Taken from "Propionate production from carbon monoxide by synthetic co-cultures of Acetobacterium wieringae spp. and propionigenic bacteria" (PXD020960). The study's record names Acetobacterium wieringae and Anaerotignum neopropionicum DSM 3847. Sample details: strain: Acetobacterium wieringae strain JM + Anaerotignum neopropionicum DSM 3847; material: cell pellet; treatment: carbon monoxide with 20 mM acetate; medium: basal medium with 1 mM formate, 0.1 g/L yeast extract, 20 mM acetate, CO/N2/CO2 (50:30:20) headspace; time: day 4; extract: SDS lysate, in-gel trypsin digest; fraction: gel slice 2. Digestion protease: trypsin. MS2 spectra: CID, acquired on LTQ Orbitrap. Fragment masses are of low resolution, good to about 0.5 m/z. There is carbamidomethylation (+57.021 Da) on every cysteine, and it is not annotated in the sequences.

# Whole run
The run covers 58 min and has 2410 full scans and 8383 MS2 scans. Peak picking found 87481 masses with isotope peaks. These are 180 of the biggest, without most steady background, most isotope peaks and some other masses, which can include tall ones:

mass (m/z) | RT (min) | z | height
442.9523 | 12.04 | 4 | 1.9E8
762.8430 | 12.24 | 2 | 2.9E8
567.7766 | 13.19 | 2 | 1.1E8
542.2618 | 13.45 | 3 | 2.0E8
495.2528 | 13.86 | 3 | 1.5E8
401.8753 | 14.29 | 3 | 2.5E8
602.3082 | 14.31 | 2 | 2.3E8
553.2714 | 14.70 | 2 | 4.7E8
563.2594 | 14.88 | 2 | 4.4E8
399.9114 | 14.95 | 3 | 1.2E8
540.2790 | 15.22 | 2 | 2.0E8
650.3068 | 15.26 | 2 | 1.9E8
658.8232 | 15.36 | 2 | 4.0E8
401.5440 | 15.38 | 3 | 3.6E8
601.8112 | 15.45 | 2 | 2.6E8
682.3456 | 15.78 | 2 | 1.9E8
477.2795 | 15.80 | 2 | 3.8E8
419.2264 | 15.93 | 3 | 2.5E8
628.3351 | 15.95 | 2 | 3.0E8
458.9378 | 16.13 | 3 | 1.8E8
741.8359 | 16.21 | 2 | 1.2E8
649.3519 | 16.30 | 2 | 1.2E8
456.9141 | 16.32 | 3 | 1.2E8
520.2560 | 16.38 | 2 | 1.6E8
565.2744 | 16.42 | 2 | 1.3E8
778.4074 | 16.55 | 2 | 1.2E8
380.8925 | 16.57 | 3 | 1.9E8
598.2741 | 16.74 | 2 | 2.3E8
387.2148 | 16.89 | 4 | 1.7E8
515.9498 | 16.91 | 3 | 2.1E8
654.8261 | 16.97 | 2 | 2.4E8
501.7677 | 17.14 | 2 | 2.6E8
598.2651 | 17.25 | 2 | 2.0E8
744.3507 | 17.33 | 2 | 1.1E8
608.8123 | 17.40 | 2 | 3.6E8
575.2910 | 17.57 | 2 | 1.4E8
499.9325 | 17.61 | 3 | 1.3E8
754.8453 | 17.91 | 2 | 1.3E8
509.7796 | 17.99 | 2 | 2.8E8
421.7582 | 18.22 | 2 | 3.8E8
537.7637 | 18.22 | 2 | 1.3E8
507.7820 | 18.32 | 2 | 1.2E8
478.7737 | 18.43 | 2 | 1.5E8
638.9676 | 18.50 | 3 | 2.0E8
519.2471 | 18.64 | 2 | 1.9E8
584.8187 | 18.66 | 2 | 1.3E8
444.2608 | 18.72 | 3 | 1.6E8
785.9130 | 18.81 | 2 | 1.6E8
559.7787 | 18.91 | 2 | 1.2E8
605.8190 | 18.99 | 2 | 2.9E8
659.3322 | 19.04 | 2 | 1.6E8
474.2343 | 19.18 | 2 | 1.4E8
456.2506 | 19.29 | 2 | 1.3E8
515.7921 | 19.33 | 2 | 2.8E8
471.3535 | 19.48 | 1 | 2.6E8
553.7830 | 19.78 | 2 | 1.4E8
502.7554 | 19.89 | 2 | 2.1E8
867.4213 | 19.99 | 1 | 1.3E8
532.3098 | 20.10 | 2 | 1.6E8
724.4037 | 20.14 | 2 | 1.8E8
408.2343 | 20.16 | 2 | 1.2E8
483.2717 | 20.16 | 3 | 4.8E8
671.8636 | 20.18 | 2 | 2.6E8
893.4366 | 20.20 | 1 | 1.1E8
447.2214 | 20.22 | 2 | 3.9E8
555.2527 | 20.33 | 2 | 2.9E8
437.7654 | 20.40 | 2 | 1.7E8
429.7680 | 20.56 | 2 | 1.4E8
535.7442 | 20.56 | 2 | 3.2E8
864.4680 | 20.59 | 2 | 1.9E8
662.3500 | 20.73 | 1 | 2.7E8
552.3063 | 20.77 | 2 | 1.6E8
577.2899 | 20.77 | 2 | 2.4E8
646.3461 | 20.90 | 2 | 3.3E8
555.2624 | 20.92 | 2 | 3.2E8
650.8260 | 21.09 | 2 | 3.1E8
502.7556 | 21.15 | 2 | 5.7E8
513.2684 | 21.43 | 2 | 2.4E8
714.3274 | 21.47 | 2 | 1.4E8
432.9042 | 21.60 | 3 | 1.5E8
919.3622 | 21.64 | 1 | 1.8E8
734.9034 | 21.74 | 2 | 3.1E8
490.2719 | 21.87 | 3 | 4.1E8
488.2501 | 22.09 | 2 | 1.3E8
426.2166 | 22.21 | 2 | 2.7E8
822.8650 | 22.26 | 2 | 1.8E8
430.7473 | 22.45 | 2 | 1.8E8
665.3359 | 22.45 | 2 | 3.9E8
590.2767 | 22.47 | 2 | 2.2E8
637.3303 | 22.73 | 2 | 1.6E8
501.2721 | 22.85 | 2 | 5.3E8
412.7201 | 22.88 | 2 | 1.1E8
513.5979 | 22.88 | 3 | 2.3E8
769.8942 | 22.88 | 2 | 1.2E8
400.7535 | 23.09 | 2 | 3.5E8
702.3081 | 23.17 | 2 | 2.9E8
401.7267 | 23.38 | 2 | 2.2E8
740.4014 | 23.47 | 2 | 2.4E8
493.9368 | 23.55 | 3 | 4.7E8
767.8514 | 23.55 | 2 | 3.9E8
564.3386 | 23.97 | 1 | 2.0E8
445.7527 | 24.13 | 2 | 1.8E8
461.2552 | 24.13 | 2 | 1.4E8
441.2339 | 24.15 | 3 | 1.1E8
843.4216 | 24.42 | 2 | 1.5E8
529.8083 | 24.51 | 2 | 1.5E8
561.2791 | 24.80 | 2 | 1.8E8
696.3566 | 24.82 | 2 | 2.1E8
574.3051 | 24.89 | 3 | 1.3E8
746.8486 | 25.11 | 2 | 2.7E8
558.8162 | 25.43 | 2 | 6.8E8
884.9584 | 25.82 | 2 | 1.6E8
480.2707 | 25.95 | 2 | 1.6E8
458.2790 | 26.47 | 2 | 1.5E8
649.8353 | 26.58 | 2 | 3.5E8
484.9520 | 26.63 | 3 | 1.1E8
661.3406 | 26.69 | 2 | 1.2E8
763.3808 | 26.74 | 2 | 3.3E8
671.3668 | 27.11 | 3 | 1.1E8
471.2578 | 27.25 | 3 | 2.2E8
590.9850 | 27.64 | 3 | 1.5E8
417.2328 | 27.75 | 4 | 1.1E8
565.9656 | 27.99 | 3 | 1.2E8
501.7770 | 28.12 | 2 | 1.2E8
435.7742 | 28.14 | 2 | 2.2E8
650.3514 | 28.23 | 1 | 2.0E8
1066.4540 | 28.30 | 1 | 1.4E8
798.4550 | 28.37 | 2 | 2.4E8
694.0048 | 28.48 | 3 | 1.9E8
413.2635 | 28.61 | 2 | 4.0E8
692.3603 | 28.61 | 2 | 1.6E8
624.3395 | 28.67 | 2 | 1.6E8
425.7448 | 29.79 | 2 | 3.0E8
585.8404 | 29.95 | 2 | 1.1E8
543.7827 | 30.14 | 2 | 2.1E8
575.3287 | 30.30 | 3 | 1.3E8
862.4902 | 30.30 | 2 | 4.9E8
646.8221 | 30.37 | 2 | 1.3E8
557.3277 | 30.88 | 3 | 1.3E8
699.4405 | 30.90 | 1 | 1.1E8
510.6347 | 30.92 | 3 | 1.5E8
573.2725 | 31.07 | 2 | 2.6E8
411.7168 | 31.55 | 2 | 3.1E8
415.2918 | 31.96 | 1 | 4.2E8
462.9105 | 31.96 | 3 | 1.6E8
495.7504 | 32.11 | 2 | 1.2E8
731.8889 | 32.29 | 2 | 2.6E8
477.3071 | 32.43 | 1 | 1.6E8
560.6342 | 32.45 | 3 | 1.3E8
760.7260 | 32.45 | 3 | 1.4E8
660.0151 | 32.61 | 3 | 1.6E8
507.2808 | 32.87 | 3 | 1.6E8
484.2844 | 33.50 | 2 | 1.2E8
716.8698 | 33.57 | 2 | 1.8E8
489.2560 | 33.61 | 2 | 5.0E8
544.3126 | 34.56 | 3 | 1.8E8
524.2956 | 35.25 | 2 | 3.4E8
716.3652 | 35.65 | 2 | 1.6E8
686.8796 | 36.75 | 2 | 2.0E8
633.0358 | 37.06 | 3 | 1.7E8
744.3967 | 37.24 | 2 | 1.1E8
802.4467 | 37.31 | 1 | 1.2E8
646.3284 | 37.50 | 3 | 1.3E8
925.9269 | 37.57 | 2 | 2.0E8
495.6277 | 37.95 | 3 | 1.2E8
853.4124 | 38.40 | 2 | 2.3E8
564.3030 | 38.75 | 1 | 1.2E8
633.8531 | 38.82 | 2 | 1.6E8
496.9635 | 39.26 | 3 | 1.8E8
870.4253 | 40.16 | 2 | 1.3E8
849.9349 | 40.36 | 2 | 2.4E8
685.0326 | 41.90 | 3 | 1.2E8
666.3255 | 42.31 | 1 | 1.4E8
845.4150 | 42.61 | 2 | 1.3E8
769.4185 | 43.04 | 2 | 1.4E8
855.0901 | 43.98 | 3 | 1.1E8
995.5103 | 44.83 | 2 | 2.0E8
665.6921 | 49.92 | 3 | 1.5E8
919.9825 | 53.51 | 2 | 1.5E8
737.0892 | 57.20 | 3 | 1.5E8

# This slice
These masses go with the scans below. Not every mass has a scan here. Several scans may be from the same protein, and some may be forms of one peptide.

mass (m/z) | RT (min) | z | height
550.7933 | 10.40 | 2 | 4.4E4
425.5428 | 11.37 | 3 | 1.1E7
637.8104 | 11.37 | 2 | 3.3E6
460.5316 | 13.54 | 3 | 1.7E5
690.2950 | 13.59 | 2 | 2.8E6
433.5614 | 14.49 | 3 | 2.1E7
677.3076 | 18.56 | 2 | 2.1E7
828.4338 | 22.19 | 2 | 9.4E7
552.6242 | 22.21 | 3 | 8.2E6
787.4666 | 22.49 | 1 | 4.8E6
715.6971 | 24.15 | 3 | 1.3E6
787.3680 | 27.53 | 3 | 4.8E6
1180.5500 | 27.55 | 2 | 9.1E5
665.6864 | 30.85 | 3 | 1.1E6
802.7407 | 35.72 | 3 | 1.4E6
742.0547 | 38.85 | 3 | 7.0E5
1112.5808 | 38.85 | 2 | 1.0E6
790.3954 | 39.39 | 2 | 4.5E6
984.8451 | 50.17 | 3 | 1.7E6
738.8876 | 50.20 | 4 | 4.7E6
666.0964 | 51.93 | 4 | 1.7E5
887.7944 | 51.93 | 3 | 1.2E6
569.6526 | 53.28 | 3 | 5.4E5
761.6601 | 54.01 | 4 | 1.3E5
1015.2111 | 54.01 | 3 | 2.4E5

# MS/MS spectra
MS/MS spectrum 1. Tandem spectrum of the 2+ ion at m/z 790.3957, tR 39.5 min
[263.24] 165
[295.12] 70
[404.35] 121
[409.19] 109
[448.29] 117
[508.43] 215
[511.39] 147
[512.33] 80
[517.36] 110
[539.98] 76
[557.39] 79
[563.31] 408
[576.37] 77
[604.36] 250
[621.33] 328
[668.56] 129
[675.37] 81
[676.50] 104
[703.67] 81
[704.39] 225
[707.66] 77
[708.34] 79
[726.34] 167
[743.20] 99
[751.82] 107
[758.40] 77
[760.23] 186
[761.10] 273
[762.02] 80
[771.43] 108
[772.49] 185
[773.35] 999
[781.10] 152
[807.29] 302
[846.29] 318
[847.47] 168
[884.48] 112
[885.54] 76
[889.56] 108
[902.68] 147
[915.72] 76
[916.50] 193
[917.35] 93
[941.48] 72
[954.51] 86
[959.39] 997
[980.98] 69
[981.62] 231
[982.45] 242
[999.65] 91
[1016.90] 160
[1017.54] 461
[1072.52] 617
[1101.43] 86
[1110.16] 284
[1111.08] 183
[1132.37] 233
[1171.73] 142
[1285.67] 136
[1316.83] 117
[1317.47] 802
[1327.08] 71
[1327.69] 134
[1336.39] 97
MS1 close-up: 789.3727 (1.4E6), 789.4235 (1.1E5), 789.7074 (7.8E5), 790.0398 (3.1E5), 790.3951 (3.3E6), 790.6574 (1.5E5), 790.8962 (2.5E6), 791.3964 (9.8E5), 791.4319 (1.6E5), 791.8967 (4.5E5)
Fragment annotation: 263.24 -> y2 +PF, 448.29 -> y4 +GK, 563.31 -> y5 +D, 676.50 -> y6 +I, 773.35 -> y7 +P, 959.39 -> y9 +GE, 1072.52 -> y10 +L, 1171.73 -> y11 +V, 1285.67 -> y12 +N, 295.12 -> b2 +M(ox)F, 409.19 -> b3 +N, 621.33 -> b5 +VL, 807.29 -> b7 +GE, 1017.54 -> b9 +PI, 1132.37 -> b10 +D, 1317.47 -> b12 +GK, 884.48 -> y8-H2O, 941.48 -> y9-H2O, 604.36 -> b5-NH3
Ranked matches: {"M(ox)FNVLGEPIDGKPF": "99%"}
From: ATP synthase subunit beta (atpD_2, A0A1F2PFQ4)

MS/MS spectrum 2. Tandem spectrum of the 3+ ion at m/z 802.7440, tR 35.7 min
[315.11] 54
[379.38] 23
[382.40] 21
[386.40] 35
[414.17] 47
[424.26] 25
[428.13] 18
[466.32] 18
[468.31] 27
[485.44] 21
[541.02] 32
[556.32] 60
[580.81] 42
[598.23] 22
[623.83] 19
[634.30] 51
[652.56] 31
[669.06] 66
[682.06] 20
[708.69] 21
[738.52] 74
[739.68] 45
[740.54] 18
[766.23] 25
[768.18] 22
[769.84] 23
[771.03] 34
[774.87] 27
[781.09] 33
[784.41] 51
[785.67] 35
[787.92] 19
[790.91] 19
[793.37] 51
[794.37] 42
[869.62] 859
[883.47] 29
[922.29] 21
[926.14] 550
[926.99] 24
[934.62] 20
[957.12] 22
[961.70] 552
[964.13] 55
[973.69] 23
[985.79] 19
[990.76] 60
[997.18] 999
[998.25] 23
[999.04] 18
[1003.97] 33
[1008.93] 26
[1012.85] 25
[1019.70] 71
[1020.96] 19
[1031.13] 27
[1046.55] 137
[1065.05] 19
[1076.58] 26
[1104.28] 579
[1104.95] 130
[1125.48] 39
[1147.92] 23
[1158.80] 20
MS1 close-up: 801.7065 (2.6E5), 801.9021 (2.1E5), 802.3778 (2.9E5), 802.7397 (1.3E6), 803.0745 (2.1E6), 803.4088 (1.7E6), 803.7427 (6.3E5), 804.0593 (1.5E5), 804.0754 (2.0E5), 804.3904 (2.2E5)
Fragment annotation: 869.62 -> y15++, 926.14 -> y16++ +L, 961.70 -> y17++ +A, 997.18 -> y18++ +A, 1046.55 -> y19++ +V, 1104.28 -> y20++ +D, 315.11 -> b3 +AQD, 414.17 -> b4 +V, 556.32 -> b6 +AA
Ranked matches: {"AQDVAALPYDVYNREEAAIAAR": "90%"}
From: DUF1015 family protein (ACWI_06130, A0A1F2PLM5)

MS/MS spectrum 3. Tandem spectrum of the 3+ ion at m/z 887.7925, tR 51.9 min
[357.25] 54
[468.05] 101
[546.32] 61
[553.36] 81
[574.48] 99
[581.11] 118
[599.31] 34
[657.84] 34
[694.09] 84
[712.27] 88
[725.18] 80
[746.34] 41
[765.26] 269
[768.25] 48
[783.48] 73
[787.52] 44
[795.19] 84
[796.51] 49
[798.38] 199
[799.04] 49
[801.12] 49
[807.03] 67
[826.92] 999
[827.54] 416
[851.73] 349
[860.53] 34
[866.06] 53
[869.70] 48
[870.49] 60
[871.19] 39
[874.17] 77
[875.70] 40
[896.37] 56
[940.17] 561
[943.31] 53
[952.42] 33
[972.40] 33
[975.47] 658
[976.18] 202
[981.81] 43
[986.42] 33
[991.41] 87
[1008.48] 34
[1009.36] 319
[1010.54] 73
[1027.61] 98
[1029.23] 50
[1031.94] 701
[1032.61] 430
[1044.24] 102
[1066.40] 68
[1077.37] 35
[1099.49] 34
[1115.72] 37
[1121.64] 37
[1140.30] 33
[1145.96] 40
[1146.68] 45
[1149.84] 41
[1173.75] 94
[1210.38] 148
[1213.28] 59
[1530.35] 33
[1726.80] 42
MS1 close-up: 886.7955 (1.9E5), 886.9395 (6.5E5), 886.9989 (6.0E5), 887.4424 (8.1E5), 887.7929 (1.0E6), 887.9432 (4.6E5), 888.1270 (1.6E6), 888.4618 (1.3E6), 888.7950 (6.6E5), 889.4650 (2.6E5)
Fragment annotation: 725.18 -> y13++, 798.38 -> y14++ +M(ox), 826.92 -> y15++ +G, 940.17 -> y17++ +IL, 975.47 -> y18++ +A, 1031.94 -> y19++ +I, 1145.96 -> y21++ +DI, 1210.38 -> y22++ +Q, 599.31 -> b5, 712.27 -> b6 +I, 783.48 -> b7 +A, 896.37 -> b8 +I, 1009.36 -> b9 +L, 1044.24 -> b19++, 468.05 -> b4-H2O, 581.11 -> b5-H2O, 765.26 -> b7-H2O, 991.41 -> b9-H2O, 1010.54 -> b9 13C
Ranked matches: {"ELQDIIAILGM(ox)DELSDADKITVSR": "90%"}
From: ATP synthase subunit beta (atpD_2, A0A1F2PFQ4)

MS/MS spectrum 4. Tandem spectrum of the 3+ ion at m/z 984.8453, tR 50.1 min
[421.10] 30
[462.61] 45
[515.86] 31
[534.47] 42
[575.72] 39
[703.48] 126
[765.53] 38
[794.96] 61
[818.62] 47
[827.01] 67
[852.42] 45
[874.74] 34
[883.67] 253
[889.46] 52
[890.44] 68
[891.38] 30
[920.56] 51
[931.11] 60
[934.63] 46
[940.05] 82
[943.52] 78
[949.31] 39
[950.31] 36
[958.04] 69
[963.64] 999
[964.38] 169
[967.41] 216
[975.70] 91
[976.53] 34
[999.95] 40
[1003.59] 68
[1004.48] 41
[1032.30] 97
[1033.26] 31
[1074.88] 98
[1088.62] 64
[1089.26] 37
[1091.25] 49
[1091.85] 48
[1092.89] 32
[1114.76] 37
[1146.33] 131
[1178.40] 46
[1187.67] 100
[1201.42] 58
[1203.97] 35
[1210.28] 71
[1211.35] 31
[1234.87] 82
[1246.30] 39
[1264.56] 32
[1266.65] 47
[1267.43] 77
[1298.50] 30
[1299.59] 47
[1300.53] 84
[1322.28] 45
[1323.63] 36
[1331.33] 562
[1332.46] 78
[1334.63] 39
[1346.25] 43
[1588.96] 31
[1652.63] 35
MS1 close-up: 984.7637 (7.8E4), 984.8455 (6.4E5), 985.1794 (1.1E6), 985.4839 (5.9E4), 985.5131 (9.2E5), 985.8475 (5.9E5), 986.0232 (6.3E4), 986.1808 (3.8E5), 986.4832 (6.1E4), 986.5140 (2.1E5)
Relative to scan 3, this peptide measures about 291.16 Da heavier. Shared peaks include scan 3's y15++, y17++, y18++, y19++, y21++ and y22++. Shifted by that mass: scan 3's b5 to 890.44 (b7 here), b6 to 1003.59 (b8 here), b8 to 1187.67 (b10 here).
Fragment annotation: 703.48 -> y6, 889.46 -> y8 +AD, 827.01 -> y15++, 883.67 -> y16++ +L, 940.05 -> y17++ +I, 975.70 -> y18++ +A, 1032.30 -> y19++ +I, 1088.62 -> y20++ +I, 1146.33 -> y21++ +D, 1210.28 -> y22++ +Q, 1266.65 -> y23++ +L, 1331.33 -> y24++ +E, 421.10 -> b3 +YKE, 890.44 -> b7, 1003.59 -> b8 +I, 1187.67 -> b10 +AI, 1246.30 -> b22++, 1346.25 -> b24++ +TV, 891.38 -> b7 13C
Ranked matches: {"YKELQDIIAILGM(ox)DELSDADKITVSR": "99%"}
From: ATP synthase subunit beta (atpD_2, A0A1F2PFQ4)

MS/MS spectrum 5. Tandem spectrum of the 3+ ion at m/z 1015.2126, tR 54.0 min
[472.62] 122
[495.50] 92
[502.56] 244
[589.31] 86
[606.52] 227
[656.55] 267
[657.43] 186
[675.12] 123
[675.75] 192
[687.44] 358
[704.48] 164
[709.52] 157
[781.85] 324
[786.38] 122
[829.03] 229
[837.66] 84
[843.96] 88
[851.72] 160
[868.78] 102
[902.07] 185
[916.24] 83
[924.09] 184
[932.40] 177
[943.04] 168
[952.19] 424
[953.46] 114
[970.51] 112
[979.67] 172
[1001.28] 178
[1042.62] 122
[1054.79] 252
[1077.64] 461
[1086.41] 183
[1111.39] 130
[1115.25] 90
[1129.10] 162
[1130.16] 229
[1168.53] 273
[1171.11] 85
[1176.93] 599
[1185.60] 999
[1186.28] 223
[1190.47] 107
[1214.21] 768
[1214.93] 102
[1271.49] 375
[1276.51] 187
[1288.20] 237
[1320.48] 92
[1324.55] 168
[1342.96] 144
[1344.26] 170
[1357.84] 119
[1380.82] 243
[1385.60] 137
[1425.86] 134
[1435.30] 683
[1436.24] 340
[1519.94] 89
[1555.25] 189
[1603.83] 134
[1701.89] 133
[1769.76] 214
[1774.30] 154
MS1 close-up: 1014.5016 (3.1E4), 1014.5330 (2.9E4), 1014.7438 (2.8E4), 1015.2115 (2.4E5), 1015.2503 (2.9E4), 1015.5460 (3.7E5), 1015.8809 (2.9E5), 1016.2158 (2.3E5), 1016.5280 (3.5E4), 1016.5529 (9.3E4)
Fragment annotation: 1701.89 -> b16, 851.72 -> b16++, 916.24 -> b17++ +E, 1001.28 -> b19++ +VA, 1129.10 -> b21++ +QQ, 1185.60 -> b22++ +L, 1214.21 -> b23++ +G, 1271.49 -> b24++ +D, 1385.60 -> b26++ +DI, 1435.30 -> b27++ +V, 1077.64 -> b10-H2O, 1176.93 -> b22-H2O++
Ranked matches: {"LNNAVNIELNGHTLVVEVAQQLGDDIVR": "90%"}
From: ATP synthase subunit beta (atpD_2, A0A1F2PFQ4)

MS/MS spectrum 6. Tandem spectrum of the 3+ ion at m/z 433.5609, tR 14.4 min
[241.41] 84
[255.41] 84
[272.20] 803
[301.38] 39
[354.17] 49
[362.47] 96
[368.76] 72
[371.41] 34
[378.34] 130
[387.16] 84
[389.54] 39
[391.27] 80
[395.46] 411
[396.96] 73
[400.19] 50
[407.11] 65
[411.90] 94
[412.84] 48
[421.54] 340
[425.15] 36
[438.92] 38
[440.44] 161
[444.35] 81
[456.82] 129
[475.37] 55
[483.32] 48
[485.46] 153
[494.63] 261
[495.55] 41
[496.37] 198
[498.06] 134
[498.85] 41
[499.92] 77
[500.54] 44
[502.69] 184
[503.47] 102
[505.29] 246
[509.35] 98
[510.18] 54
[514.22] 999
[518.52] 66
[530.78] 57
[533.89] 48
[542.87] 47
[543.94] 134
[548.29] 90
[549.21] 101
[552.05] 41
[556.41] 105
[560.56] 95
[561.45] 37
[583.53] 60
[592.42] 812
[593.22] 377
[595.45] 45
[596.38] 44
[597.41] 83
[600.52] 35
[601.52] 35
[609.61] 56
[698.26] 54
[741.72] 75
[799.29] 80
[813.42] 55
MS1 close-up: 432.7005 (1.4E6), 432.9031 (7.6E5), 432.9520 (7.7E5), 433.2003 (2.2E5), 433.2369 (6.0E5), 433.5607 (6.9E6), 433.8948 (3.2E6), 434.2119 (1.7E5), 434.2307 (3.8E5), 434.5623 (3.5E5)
Fragment annotation: 272.20 -> y2 +PR, 387.16 -> y3 +D, 301.38 -> y5++ +TL, 542.87 -> y9++, 362.47 -> y9+++, 600.52 -> y10++ +D, 597.41 -> b5, 698.26 -> b6 +T, 799.29 -> b7 +T, 456.82 -> b8++ +L, 514.22 -> b9++ +D, 505.29 -> b9-H2O++
Ranked matches: {"VDRPETTLDPR": "99%"}
From: DUF1015 family protein (ACWI_06130, A0A1F2PLM5)

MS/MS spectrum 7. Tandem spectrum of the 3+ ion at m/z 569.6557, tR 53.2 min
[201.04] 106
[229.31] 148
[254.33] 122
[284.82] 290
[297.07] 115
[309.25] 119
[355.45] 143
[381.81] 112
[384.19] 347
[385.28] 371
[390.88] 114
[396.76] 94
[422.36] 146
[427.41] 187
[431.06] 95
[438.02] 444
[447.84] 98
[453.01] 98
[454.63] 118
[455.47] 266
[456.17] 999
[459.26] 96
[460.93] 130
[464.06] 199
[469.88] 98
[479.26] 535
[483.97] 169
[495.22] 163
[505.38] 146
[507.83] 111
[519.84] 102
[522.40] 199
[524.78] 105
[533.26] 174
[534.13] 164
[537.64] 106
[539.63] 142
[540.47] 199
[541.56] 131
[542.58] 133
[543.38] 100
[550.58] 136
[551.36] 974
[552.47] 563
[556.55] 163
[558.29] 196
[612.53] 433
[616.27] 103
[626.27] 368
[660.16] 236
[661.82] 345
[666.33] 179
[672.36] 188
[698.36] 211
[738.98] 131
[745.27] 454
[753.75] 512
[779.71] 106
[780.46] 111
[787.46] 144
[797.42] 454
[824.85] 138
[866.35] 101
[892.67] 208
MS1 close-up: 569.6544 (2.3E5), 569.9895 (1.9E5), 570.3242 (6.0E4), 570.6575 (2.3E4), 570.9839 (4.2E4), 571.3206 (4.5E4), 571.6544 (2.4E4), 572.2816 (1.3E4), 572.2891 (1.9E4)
Fragment annotation: 385.28 -> y3 +TQH, 456.17 -> y4 +A, 753.75 -> y13++, 201.04 -> b2 +TV, 427.41 -> b4 +LI, 626.27 -> b11++, 661.82 -> b12++ +A, 666.33 -> y6-NH3 or b6-H2O, 797.42 -> y7 or b7
Ranked matches: {"TVLIQELINNIATQH": "60%", "anything else": "40%"}
From: ATP synthase subunit beta (atpD_2, A0A1F2PFQ4), if the peptide is right

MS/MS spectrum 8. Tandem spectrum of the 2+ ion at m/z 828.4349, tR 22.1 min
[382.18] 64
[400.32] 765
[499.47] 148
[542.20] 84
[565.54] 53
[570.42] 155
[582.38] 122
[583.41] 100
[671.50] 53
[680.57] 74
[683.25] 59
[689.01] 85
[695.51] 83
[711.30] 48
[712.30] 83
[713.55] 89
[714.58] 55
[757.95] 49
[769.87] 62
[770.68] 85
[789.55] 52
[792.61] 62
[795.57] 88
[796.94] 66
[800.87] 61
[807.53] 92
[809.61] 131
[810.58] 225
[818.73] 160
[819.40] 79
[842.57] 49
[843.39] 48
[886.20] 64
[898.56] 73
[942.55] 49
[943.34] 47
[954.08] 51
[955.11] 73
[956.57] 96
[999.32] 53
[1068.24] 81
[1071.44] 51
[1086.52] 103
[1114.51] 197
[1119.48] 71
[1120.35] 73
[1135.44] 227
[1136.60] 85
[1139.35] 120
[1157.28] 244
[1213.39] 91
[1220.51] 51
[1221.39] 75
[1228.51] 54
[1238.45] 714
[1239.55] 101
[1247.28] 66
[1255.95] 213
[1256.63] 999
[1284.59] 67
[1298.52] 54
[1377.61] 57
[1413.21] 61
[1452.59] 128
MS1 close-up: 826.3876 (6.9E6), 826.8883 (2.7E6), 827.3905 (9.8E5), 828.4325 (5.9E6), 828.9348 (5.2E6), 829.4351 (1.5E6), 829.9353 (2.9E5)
Fragment annotation: 400.32 -> y4, 499.47 -> y5 +V, 570.42 -> y6 +A, 770.68 -> y8 +SI, 898.56 -> y10 +GA, 1114.51 -> y12 +DT, 1284.59 -> y14 +AV, 542.20 -> b5, 1086.52 -> b11, 1256.63 -> b13 +AV, 1452.59 -> b15 +PV, 382.18 -> y4-H2O, 1238.45 -> b13-H2O, 819.40 -> precursor-H2O++, 1239.55 -> b13-H2O 13C
Ranked matches: {"NQEAVDTGASIAVPVGK": "99%"}
From: ATP synthase subunit beta (atpD_2, A0A1F2PFQ4)

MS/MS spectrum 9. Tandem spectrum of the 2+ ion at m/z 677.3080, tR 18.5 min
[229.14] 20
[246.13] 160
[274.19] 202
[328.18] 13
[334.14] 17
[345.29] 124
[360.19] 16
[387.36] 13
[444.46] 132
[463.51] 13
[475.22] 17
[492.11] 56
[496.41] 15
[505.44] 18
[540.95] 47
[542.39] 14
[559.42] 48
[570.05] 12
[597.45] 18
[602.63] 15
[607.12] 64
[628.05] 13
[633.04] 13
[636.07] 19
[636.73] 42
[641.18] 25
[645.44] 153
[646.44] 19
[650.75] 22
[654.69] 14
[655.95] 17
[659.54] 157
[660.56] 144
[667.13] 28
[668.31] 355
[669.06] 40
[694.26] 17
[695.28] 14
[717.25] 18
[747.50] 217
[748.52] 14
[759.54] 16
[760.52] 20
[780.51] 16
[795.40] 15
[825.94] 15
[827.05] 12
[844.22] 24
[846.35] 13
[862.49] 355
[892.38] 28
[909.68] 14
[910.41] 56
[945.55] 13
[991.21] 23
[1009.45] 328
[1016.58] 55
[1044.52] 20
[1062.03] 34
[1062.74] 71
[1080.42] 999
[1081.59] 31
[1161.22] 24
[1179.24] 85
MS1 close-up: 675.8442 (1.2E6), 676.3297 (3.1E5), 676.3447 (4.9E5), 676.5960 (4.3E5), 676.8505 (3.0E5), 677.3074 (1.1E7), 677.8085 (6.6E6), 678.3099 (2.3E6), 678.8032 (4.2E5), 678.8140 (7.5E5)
Fragment annotation: 444.46 -> y4, 559.42 -> y5 +D, 747.50 -> y7 +ST, 862.49 -> y8 +D, 1009.45 -> y9 +M(ox), 540.95 -> y10++ +A, 345.29 -> b3 +CIA, 492.11 -> b4 +M(ox), 607.12 -> b5 +D, 910.41 -> b8 +STD, 892.38 -> b8-H2O, 246.13 -> a2, 274.19 -> b2 or y2, 1080.42 -> y10 or b10, 668.31 -> precursor-H2O++, 748.52 -> y7 13C
Ranked matches: {"CIAM(ox)DSTDGLVR": "99%"}
From: ATP synthase subunit beta (atpD_2, A0A1F2PFQ4)

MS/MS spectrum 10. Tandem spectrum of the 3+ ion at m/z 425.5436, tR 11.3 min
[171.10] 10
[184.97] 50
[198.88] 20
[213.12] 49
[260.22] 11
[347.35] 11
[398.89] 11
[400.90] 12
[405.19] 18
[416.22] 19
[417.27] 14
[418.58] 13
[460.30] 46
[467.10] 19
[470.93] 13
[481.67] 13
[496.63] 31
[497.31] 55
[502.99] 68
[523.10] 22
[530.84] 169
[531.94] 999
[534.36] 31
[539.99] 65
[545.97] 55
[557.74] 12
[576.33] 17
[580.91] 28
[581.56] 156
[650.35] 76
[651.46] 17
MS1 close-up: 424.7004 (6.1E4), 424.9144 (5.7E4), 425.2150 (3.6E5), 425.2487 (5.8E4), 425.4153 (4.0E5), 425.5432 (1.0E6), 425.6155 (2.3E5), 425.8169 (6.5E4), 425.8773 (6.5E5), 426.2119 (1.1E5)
Fragment annotation: 531.94 -> y9++, 581.56 -> y10++ +V, 213.12 -> b2 +IV, 650.35 -> b6, 651.46 -> b6 13C
Ranked matches: {"IVGQDHYDTAR": "99%"}
From: ATP synthase subunit beta (atpD_2, A0A1F2PFQ4)

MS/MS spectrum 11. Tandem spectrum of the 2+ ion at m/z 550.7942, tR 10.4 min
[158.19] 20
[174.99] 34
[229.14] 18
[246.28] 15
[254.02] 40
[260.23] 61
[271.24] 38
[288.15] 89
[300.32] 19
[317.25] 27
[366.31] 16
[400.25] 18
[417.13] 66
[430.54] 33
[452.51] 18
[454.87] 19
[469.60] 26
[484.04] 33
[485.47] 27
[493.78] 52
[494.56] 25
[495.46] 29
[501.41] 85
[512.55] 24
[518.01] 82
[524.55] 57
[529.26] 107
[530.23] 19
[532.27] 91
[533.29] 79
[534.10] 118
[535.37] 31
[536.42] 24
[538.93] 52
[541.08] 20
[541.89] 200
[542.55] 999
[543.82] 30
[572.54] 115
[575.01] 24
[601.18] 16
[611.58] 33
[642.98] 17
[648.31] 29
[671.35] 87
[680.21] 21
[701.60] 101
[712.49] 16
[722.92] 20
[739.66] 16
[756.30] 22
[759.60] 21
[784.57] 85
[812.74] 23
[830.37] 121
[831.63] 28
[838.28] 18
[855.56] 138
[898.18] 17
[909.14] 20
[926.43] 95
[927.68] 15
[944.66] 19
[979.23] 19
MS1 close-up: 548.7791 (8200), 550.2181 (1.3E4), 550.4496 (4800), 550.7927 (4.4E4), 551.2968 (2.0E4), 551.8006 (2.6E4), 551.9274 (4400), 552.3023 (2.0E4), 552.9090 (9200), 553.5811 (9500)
Fragment annotation: 317.25 -> y3 +AAR, 430.54 -> y4 +I, 501.41 -> y5 +A, 572.54 -> y6 +A, 701.60 -> y7 +E, 830.37 -> y8 +E, 271.24 -> b2 +NR, 529.26 -> b4 +EE, 671.35 -> b6 +AA, 784.57 -> b7 +I, 855.56 -> b8 +A, 926.43 -> b9 +A, 541.89 -> precursor-H2O++, 530.23 -> b4 13C
Ranked matches: {"NREEAAIAAR": "99%"}
From: DUF1015 family protein (ACWI_06130, A0A1F2PLM5)

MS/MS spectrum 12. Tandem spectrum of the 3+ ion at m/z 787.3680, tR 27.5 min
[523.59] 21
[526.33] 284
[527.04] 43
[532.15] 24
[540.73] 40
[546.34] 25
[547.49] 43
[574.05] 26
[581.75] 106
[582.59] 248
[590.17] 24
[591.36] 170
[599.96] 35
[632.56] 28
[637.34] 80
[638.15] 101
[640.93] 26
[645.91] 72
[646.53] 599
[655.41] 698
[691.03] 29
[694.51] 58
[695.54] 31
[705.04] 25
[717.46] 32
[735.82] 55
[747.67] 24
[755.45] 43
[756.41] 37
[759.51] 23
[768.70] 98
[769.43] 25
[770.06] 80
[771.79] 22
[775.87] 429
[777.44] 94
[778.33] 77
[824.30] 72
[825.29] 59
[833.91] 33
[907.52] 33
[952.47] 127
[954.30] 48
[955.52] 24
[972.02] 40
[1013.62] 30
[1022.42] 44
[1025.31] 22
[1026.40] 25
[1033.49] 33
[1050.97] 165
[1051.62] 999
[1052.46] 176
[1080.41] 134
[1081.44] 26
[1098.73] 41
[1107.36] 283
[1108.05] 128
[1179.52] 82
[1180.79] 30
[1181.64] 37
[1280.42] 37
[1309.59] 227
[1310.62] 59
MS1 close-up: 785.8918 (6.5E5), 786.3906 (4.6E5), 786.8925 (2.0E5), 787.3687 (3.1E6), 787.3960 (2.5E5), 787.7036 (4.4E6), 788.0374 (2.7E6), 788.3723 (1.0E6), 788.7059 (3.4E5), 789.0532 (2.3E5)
Fragment annotation: 954.30 -> y8, 1051.62 -> y9 +P, 526.33 -> y9++, 1179.52 -> y10 +Q, 640.93 -> y11++ +T, 705.04 -> y12++ +Q, 824.30 -> b7, 952.47 -> b8 +Q, 1080.41 -> b9 +Q, 1181.64 -> b10 +T, 591.36 -> b10++, 1309.59 -> b11 +Q, 655.41 -> b11++, 907.52 -> b15++, 1022.42 -> b17++ +ET, 1050.97 -> b18++ +G, 1107.36 -> b19++ +I, 1033.49 -> y9-H2O, 646.53 -> b11-H2O++, 582.59 -> b10-H2O++ or b10-NH3++, 768.70 -> y13++ or b13++, 1052.46 -> y9 13C, 1081.44 -> b9 13C, 1310.62 -> b11 13C
Ranked matches: {"HPPSFEEQQTQPEMFETGIK": "99%"}
From: ATP synthase subunit beta (atpD_2, A0A1F2PFQ4)

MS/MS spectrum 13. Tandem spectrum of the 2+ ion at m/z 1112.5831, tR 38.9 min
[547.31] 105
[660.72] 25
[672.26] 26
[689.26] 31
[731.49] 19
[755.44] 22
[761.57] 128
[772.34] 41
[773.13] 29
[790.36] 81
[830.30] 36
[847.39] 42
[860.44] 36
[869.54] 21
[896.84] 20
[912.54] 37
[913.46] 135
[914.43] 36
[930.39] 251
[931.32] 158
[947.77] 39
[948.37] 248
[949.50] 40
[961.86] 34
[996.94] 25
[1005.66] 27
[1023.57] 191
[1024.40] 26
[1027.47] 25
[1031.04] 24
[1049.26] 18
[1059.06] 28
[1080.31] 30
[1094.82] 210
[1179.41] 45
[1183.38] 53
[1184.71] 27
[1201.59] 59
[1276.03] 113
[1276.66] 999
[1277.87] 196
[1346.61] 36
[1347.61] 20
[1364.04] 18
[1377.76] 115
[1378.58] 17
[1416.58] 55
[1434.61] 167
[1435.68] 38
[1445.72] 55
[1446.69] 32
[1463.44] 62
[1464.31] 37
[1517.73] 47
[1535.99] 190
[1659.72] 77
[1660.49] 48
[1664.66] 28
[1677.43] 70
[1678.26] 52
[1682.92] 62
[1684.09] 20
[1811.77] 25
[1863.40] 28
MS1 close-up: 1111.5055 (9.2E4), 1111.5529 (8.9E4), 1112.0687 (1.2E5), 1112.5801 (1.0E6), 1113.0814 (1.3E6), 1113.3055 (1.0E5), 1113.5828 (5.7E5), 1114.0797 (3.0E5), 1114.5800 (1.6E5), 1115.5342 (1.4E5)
Fragment annotation: 547.31 -> y5, 761.57 -> y7 +TI, 860.44 -> y8 +V, 1023.57 -> y9 +Y, 1276.66 -> y12 +PGV, 1377.76 -> y13 +T, 1434.61 -> y14 +G, 1535.99 -> y15 +T, 1682.92 -> y16 +F, 689.26 -> b6, 790.36 -> b7 +T, 847.39 -> b8 +G, 948.37 -> b9 +T, 1201.59 -> b12 +PGV, 1005.66 -> y9-H2O, 1517.73 -> y15-H2O, 672.26 -> b6-NH3, 772.34 -> b7-H2O, 830.30 -> b8-NH3, 930.39 -> b9-H2O, 1027.47 -> b10-H2O, 1346.61 -> b13-H2O, 1445.72 -> b14-H2O, 1659.72 -> b16-H2O, 949.50 -> b9 13C, 1024.40 -> y9 13C, 1378.58 -> y13 13C, 1684.09 -> y16 13C
Ranked matches: {"NVAEQFTGTPGVYVTIGETIK": "99%"}
From: ATP synthase subunit beta (atpD_2, A0A1F2PFQ4)

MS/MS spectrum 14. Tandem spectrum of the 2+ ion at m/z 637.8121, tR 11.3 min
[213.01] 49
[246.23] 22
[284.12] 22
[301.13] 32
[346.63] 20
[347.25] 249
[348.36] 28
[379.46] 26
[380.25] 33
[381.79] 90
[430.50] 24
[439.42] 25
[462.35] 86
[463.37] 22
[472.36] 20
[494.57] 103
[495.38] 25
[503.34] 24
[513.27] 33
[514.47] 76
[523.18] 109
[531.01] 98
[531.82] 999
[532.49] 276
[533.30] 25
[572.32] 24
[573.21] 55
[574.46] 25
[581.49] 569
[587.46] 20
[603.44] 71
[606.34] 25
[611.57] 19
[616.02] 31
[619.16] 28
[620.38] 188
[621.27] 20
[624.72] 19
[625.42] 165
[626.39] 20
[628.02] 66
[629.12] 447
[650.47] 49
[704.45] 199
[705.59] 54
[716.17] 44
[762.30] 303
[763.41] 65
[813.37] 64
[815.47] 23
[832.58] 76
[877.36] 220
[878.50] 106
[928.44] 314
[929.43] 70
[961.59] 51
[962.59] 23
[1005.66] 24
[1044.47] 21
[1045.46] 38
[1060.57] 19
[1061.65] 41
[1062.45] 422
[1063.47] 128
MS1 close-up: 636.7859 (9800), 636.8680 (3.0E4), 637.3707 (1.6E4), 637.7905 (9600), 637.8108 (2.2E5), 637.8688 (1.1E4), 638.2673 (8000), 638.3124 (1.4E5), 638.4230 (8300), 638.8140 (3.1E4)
The same neutral mass as scan 10, at another charge and at about the same time. Shared peaks include that scan's b6, y9++ and y10++.
Fragment annotation: 246.23 -> y2 +AR, 347.25 -> y3 +T, 462.35 -> y4 +D, 625.42 -> y5 +Y, 762.30 -> y6 +H, 381.79 -> y6++, 877.36 -> y7 +D, 503.34 -> y8++ +Q, 1062.45 -> y9 +G, 531.82 -> y9++, 581.49 -> y10++ +V, 513.27 -> b5, 650.47 -> b6 +H, 813.37 -> b7 +Y, 928.44 -> b8 +D, 1044.47 -> y9-H2O, 1045.46 -> y9-NH3, 380.25 -> b4-H2O, 629.12 -> precursor-H2O++, 463.37 -> y4 13C, 626.39 -> y5 13C, 763.41 -> y6 13C, 878.50 -> y7 13C, 929.43 -> b8 13C, 1063.47 -> y9 13C
Ranked matches: {"IVGQDHYDTAR": "99%"}
From: ATP synthase subunit beta (atpD_2, A0A1F2PFQ4)

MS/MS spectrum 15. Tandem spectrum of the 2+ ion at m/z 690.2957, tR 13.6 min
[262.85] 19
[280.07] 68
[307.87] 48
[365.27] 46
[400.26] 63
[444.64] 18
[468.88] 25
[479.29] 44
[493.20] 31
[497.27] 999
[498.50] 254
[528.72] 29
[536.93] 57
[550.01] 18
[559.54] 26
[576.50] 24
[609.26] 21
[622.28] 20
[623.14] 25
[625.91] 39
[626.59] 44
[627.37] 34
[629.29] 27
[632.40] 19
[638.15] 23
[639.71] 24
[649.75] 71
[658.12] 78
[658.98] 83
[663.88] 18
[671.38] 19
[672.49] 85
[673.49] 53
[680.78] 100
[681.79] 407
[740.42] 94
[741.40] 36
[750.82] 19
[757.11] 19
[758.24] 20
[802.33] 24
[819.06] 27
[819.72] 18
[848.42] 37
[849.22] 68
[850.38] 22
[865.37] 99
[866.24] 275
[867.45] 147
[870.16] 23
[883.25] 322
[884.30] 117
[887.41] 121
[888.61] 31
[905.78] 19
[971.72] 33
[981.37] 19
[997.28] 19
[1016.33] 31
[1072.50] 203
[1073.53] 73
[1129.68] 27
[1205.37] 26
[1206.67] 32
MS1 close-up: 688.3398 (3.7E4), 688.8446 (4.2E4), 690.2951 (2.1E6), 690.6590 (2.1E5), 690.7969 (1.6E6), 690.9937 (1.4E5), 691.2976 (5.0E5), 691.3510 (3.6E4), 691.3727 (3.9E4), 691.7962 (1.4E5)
Fragment annotation: 400.26 -> y4, 497.27 -> y5 +P, 740.42 -> y7 +NE, 887.41 -> y8 +M(ox), 1072.50 -> y10 +GQ, 536.93 -> y10++, 365.27 -> b3 +CFG, 493.20 -> b4 +Q, 883.25 -> b7 +M(ox)NE, 1205.37 -> b11, 479.29 -> y5-H2O, 609.26 -> y6-NH3, 622.28 -> b5-H2O, 623.14 -> b5-NH3, 865.37 -> b7-H2O, 866.24 -> b7-NH3, 280.07 -> a2, 741.40 -> y7 13C, 884.30 -> b7 13C, 888.61 -> y8 13C, 1073.53 -> y10 13C
Ranked matches: {"CFGQM(ox)NEPPGAR": "99%"}
From: ATP synthase subunit beta (atpD_2, A0A1F2PFQ4)

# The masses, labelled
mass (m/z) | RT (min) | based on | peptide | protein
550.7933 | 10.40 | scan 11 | NREEAAIAAR | DUF1015 family protein (A0A1F2PLM5)
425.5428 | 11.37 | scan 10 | IVGQDHYDTAR | ATP synthase subunit beta (A0A1F2PFQ4)
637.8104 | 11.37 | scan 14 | IVGQDHYDTAR | ATP synthase subunit beta (A0A1F2PFQ4)
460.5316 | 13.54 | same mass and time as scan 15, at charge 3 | CFGQM(ox)NEPPGAR | ATP synthase subunit beta (A0A1F2PFQ4)
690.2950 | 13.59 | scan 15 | CFGQM(ox)NEPPGAR | ATP synthase subunit beta (A0A1F2PFQ4)
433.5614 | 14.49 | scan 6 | VDRPETTLDPR | DUF1015 family protein (A0A1F2PLM5)
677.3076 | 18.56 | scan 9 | CIAM(ox)DSTDGLVR | ATP synthase subunit beta (A0A1F2PFQ4)
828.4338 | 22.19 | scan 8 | NQEAVDTGASIAVPVGK | ATP synthase subunit beta (A0A1F2PFQ4)
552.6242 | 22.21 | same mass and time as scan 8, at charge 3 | NQEAVDTGASIAVPVGK | ATP synthase subunit beta (A0A1F2PFQ4)
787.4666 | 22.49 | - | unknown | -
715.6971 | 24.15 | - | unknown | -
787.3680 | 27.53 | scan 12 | HPPSFEEQQTQPEMFETGIK | ATP synthase subunit beta (A0A1F2PFQ4)
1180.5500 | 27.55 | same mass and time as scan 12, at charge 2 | HPPSFEEQQTQPEMFETGIK | ATP synthase subunit beta (A0A1F2PFQ4)
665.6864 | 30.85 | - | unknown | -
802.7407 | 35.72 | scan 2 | AQDVAALPYDVYNREEAAIAAR | DUF1015 family protein (A0A1F2PLM5)
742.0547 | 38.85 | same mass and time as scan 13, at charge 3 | NVAEQFTGTPGVYVTIGETIK | ATP synthase subunit beta (A0A1F2PFQ4)
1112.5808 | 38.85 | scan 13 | NVAEQFTGTPGVYVTIGETIK | ATP synthase subunit beta (A0A1F2PFQ4)
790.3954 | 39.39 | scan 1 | M(ox)FNVLGEPIDGKPF | ATP synthase subunit beta (A0A1F2PFQ4)
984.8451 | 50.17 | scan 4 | YKELQDIIAILGM(ox)DELSDADKITVSR | ATP synthase subunit beta (A0A1F2PFQ4)
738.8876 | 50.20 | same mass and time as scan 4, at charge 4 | YKELQDIIAILGM(ox)DELSDADKITVSR | ATP synthase subunit beta (A0A1F2PFQ4)
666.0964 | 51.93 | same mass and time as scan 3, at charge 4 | ELQDIIAILGM(ox)DELSDADKITVSR | ATP synthase subunit beta (A0A1F2PFQ4)
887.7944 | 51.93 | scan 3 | ELQDIIAILGM(ox)DELSDADKITVSR | ATP synthase subunit beta (A0A1F2PFQ4)
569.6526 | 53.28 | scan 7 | TVLIQELINNIATQH (uncertain) | ATP synthase subunit beta (A0A1F2PFQ4), if the peptide is right
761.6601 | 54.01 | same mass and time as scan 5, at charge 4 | LNNAVNIELNGHTLVVEVAQQLGDDIVR | ATP synthase subunit beta (A0A1F2PFQ4)
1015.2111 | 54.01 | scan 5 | LNNAVNIELNGHTLVVEVAQQLGDDIVR | ATP synthase subunit beta (A0A1F2PFQ4)

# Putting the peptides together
- Scans 1, 3, 4, 5, 8, 9, 10, 12, 13, 14 and 15: 10 peptides of ATP synthase subunit beta (atpD_2, A0A1F2PFQ4). These scans cover residues 28-84, 90-103, 116-135, 209-220, 353-363, 372-397 and 410-430 of its 466 residues. Scan 7 may belong here too.
- Scans 2, 6 and 11: 3 peptides of DUF1015 family protein (ACWI_06130, A0A1F2PLM5). These scans cover residues 17-38 and 47-57 of its 414 residues.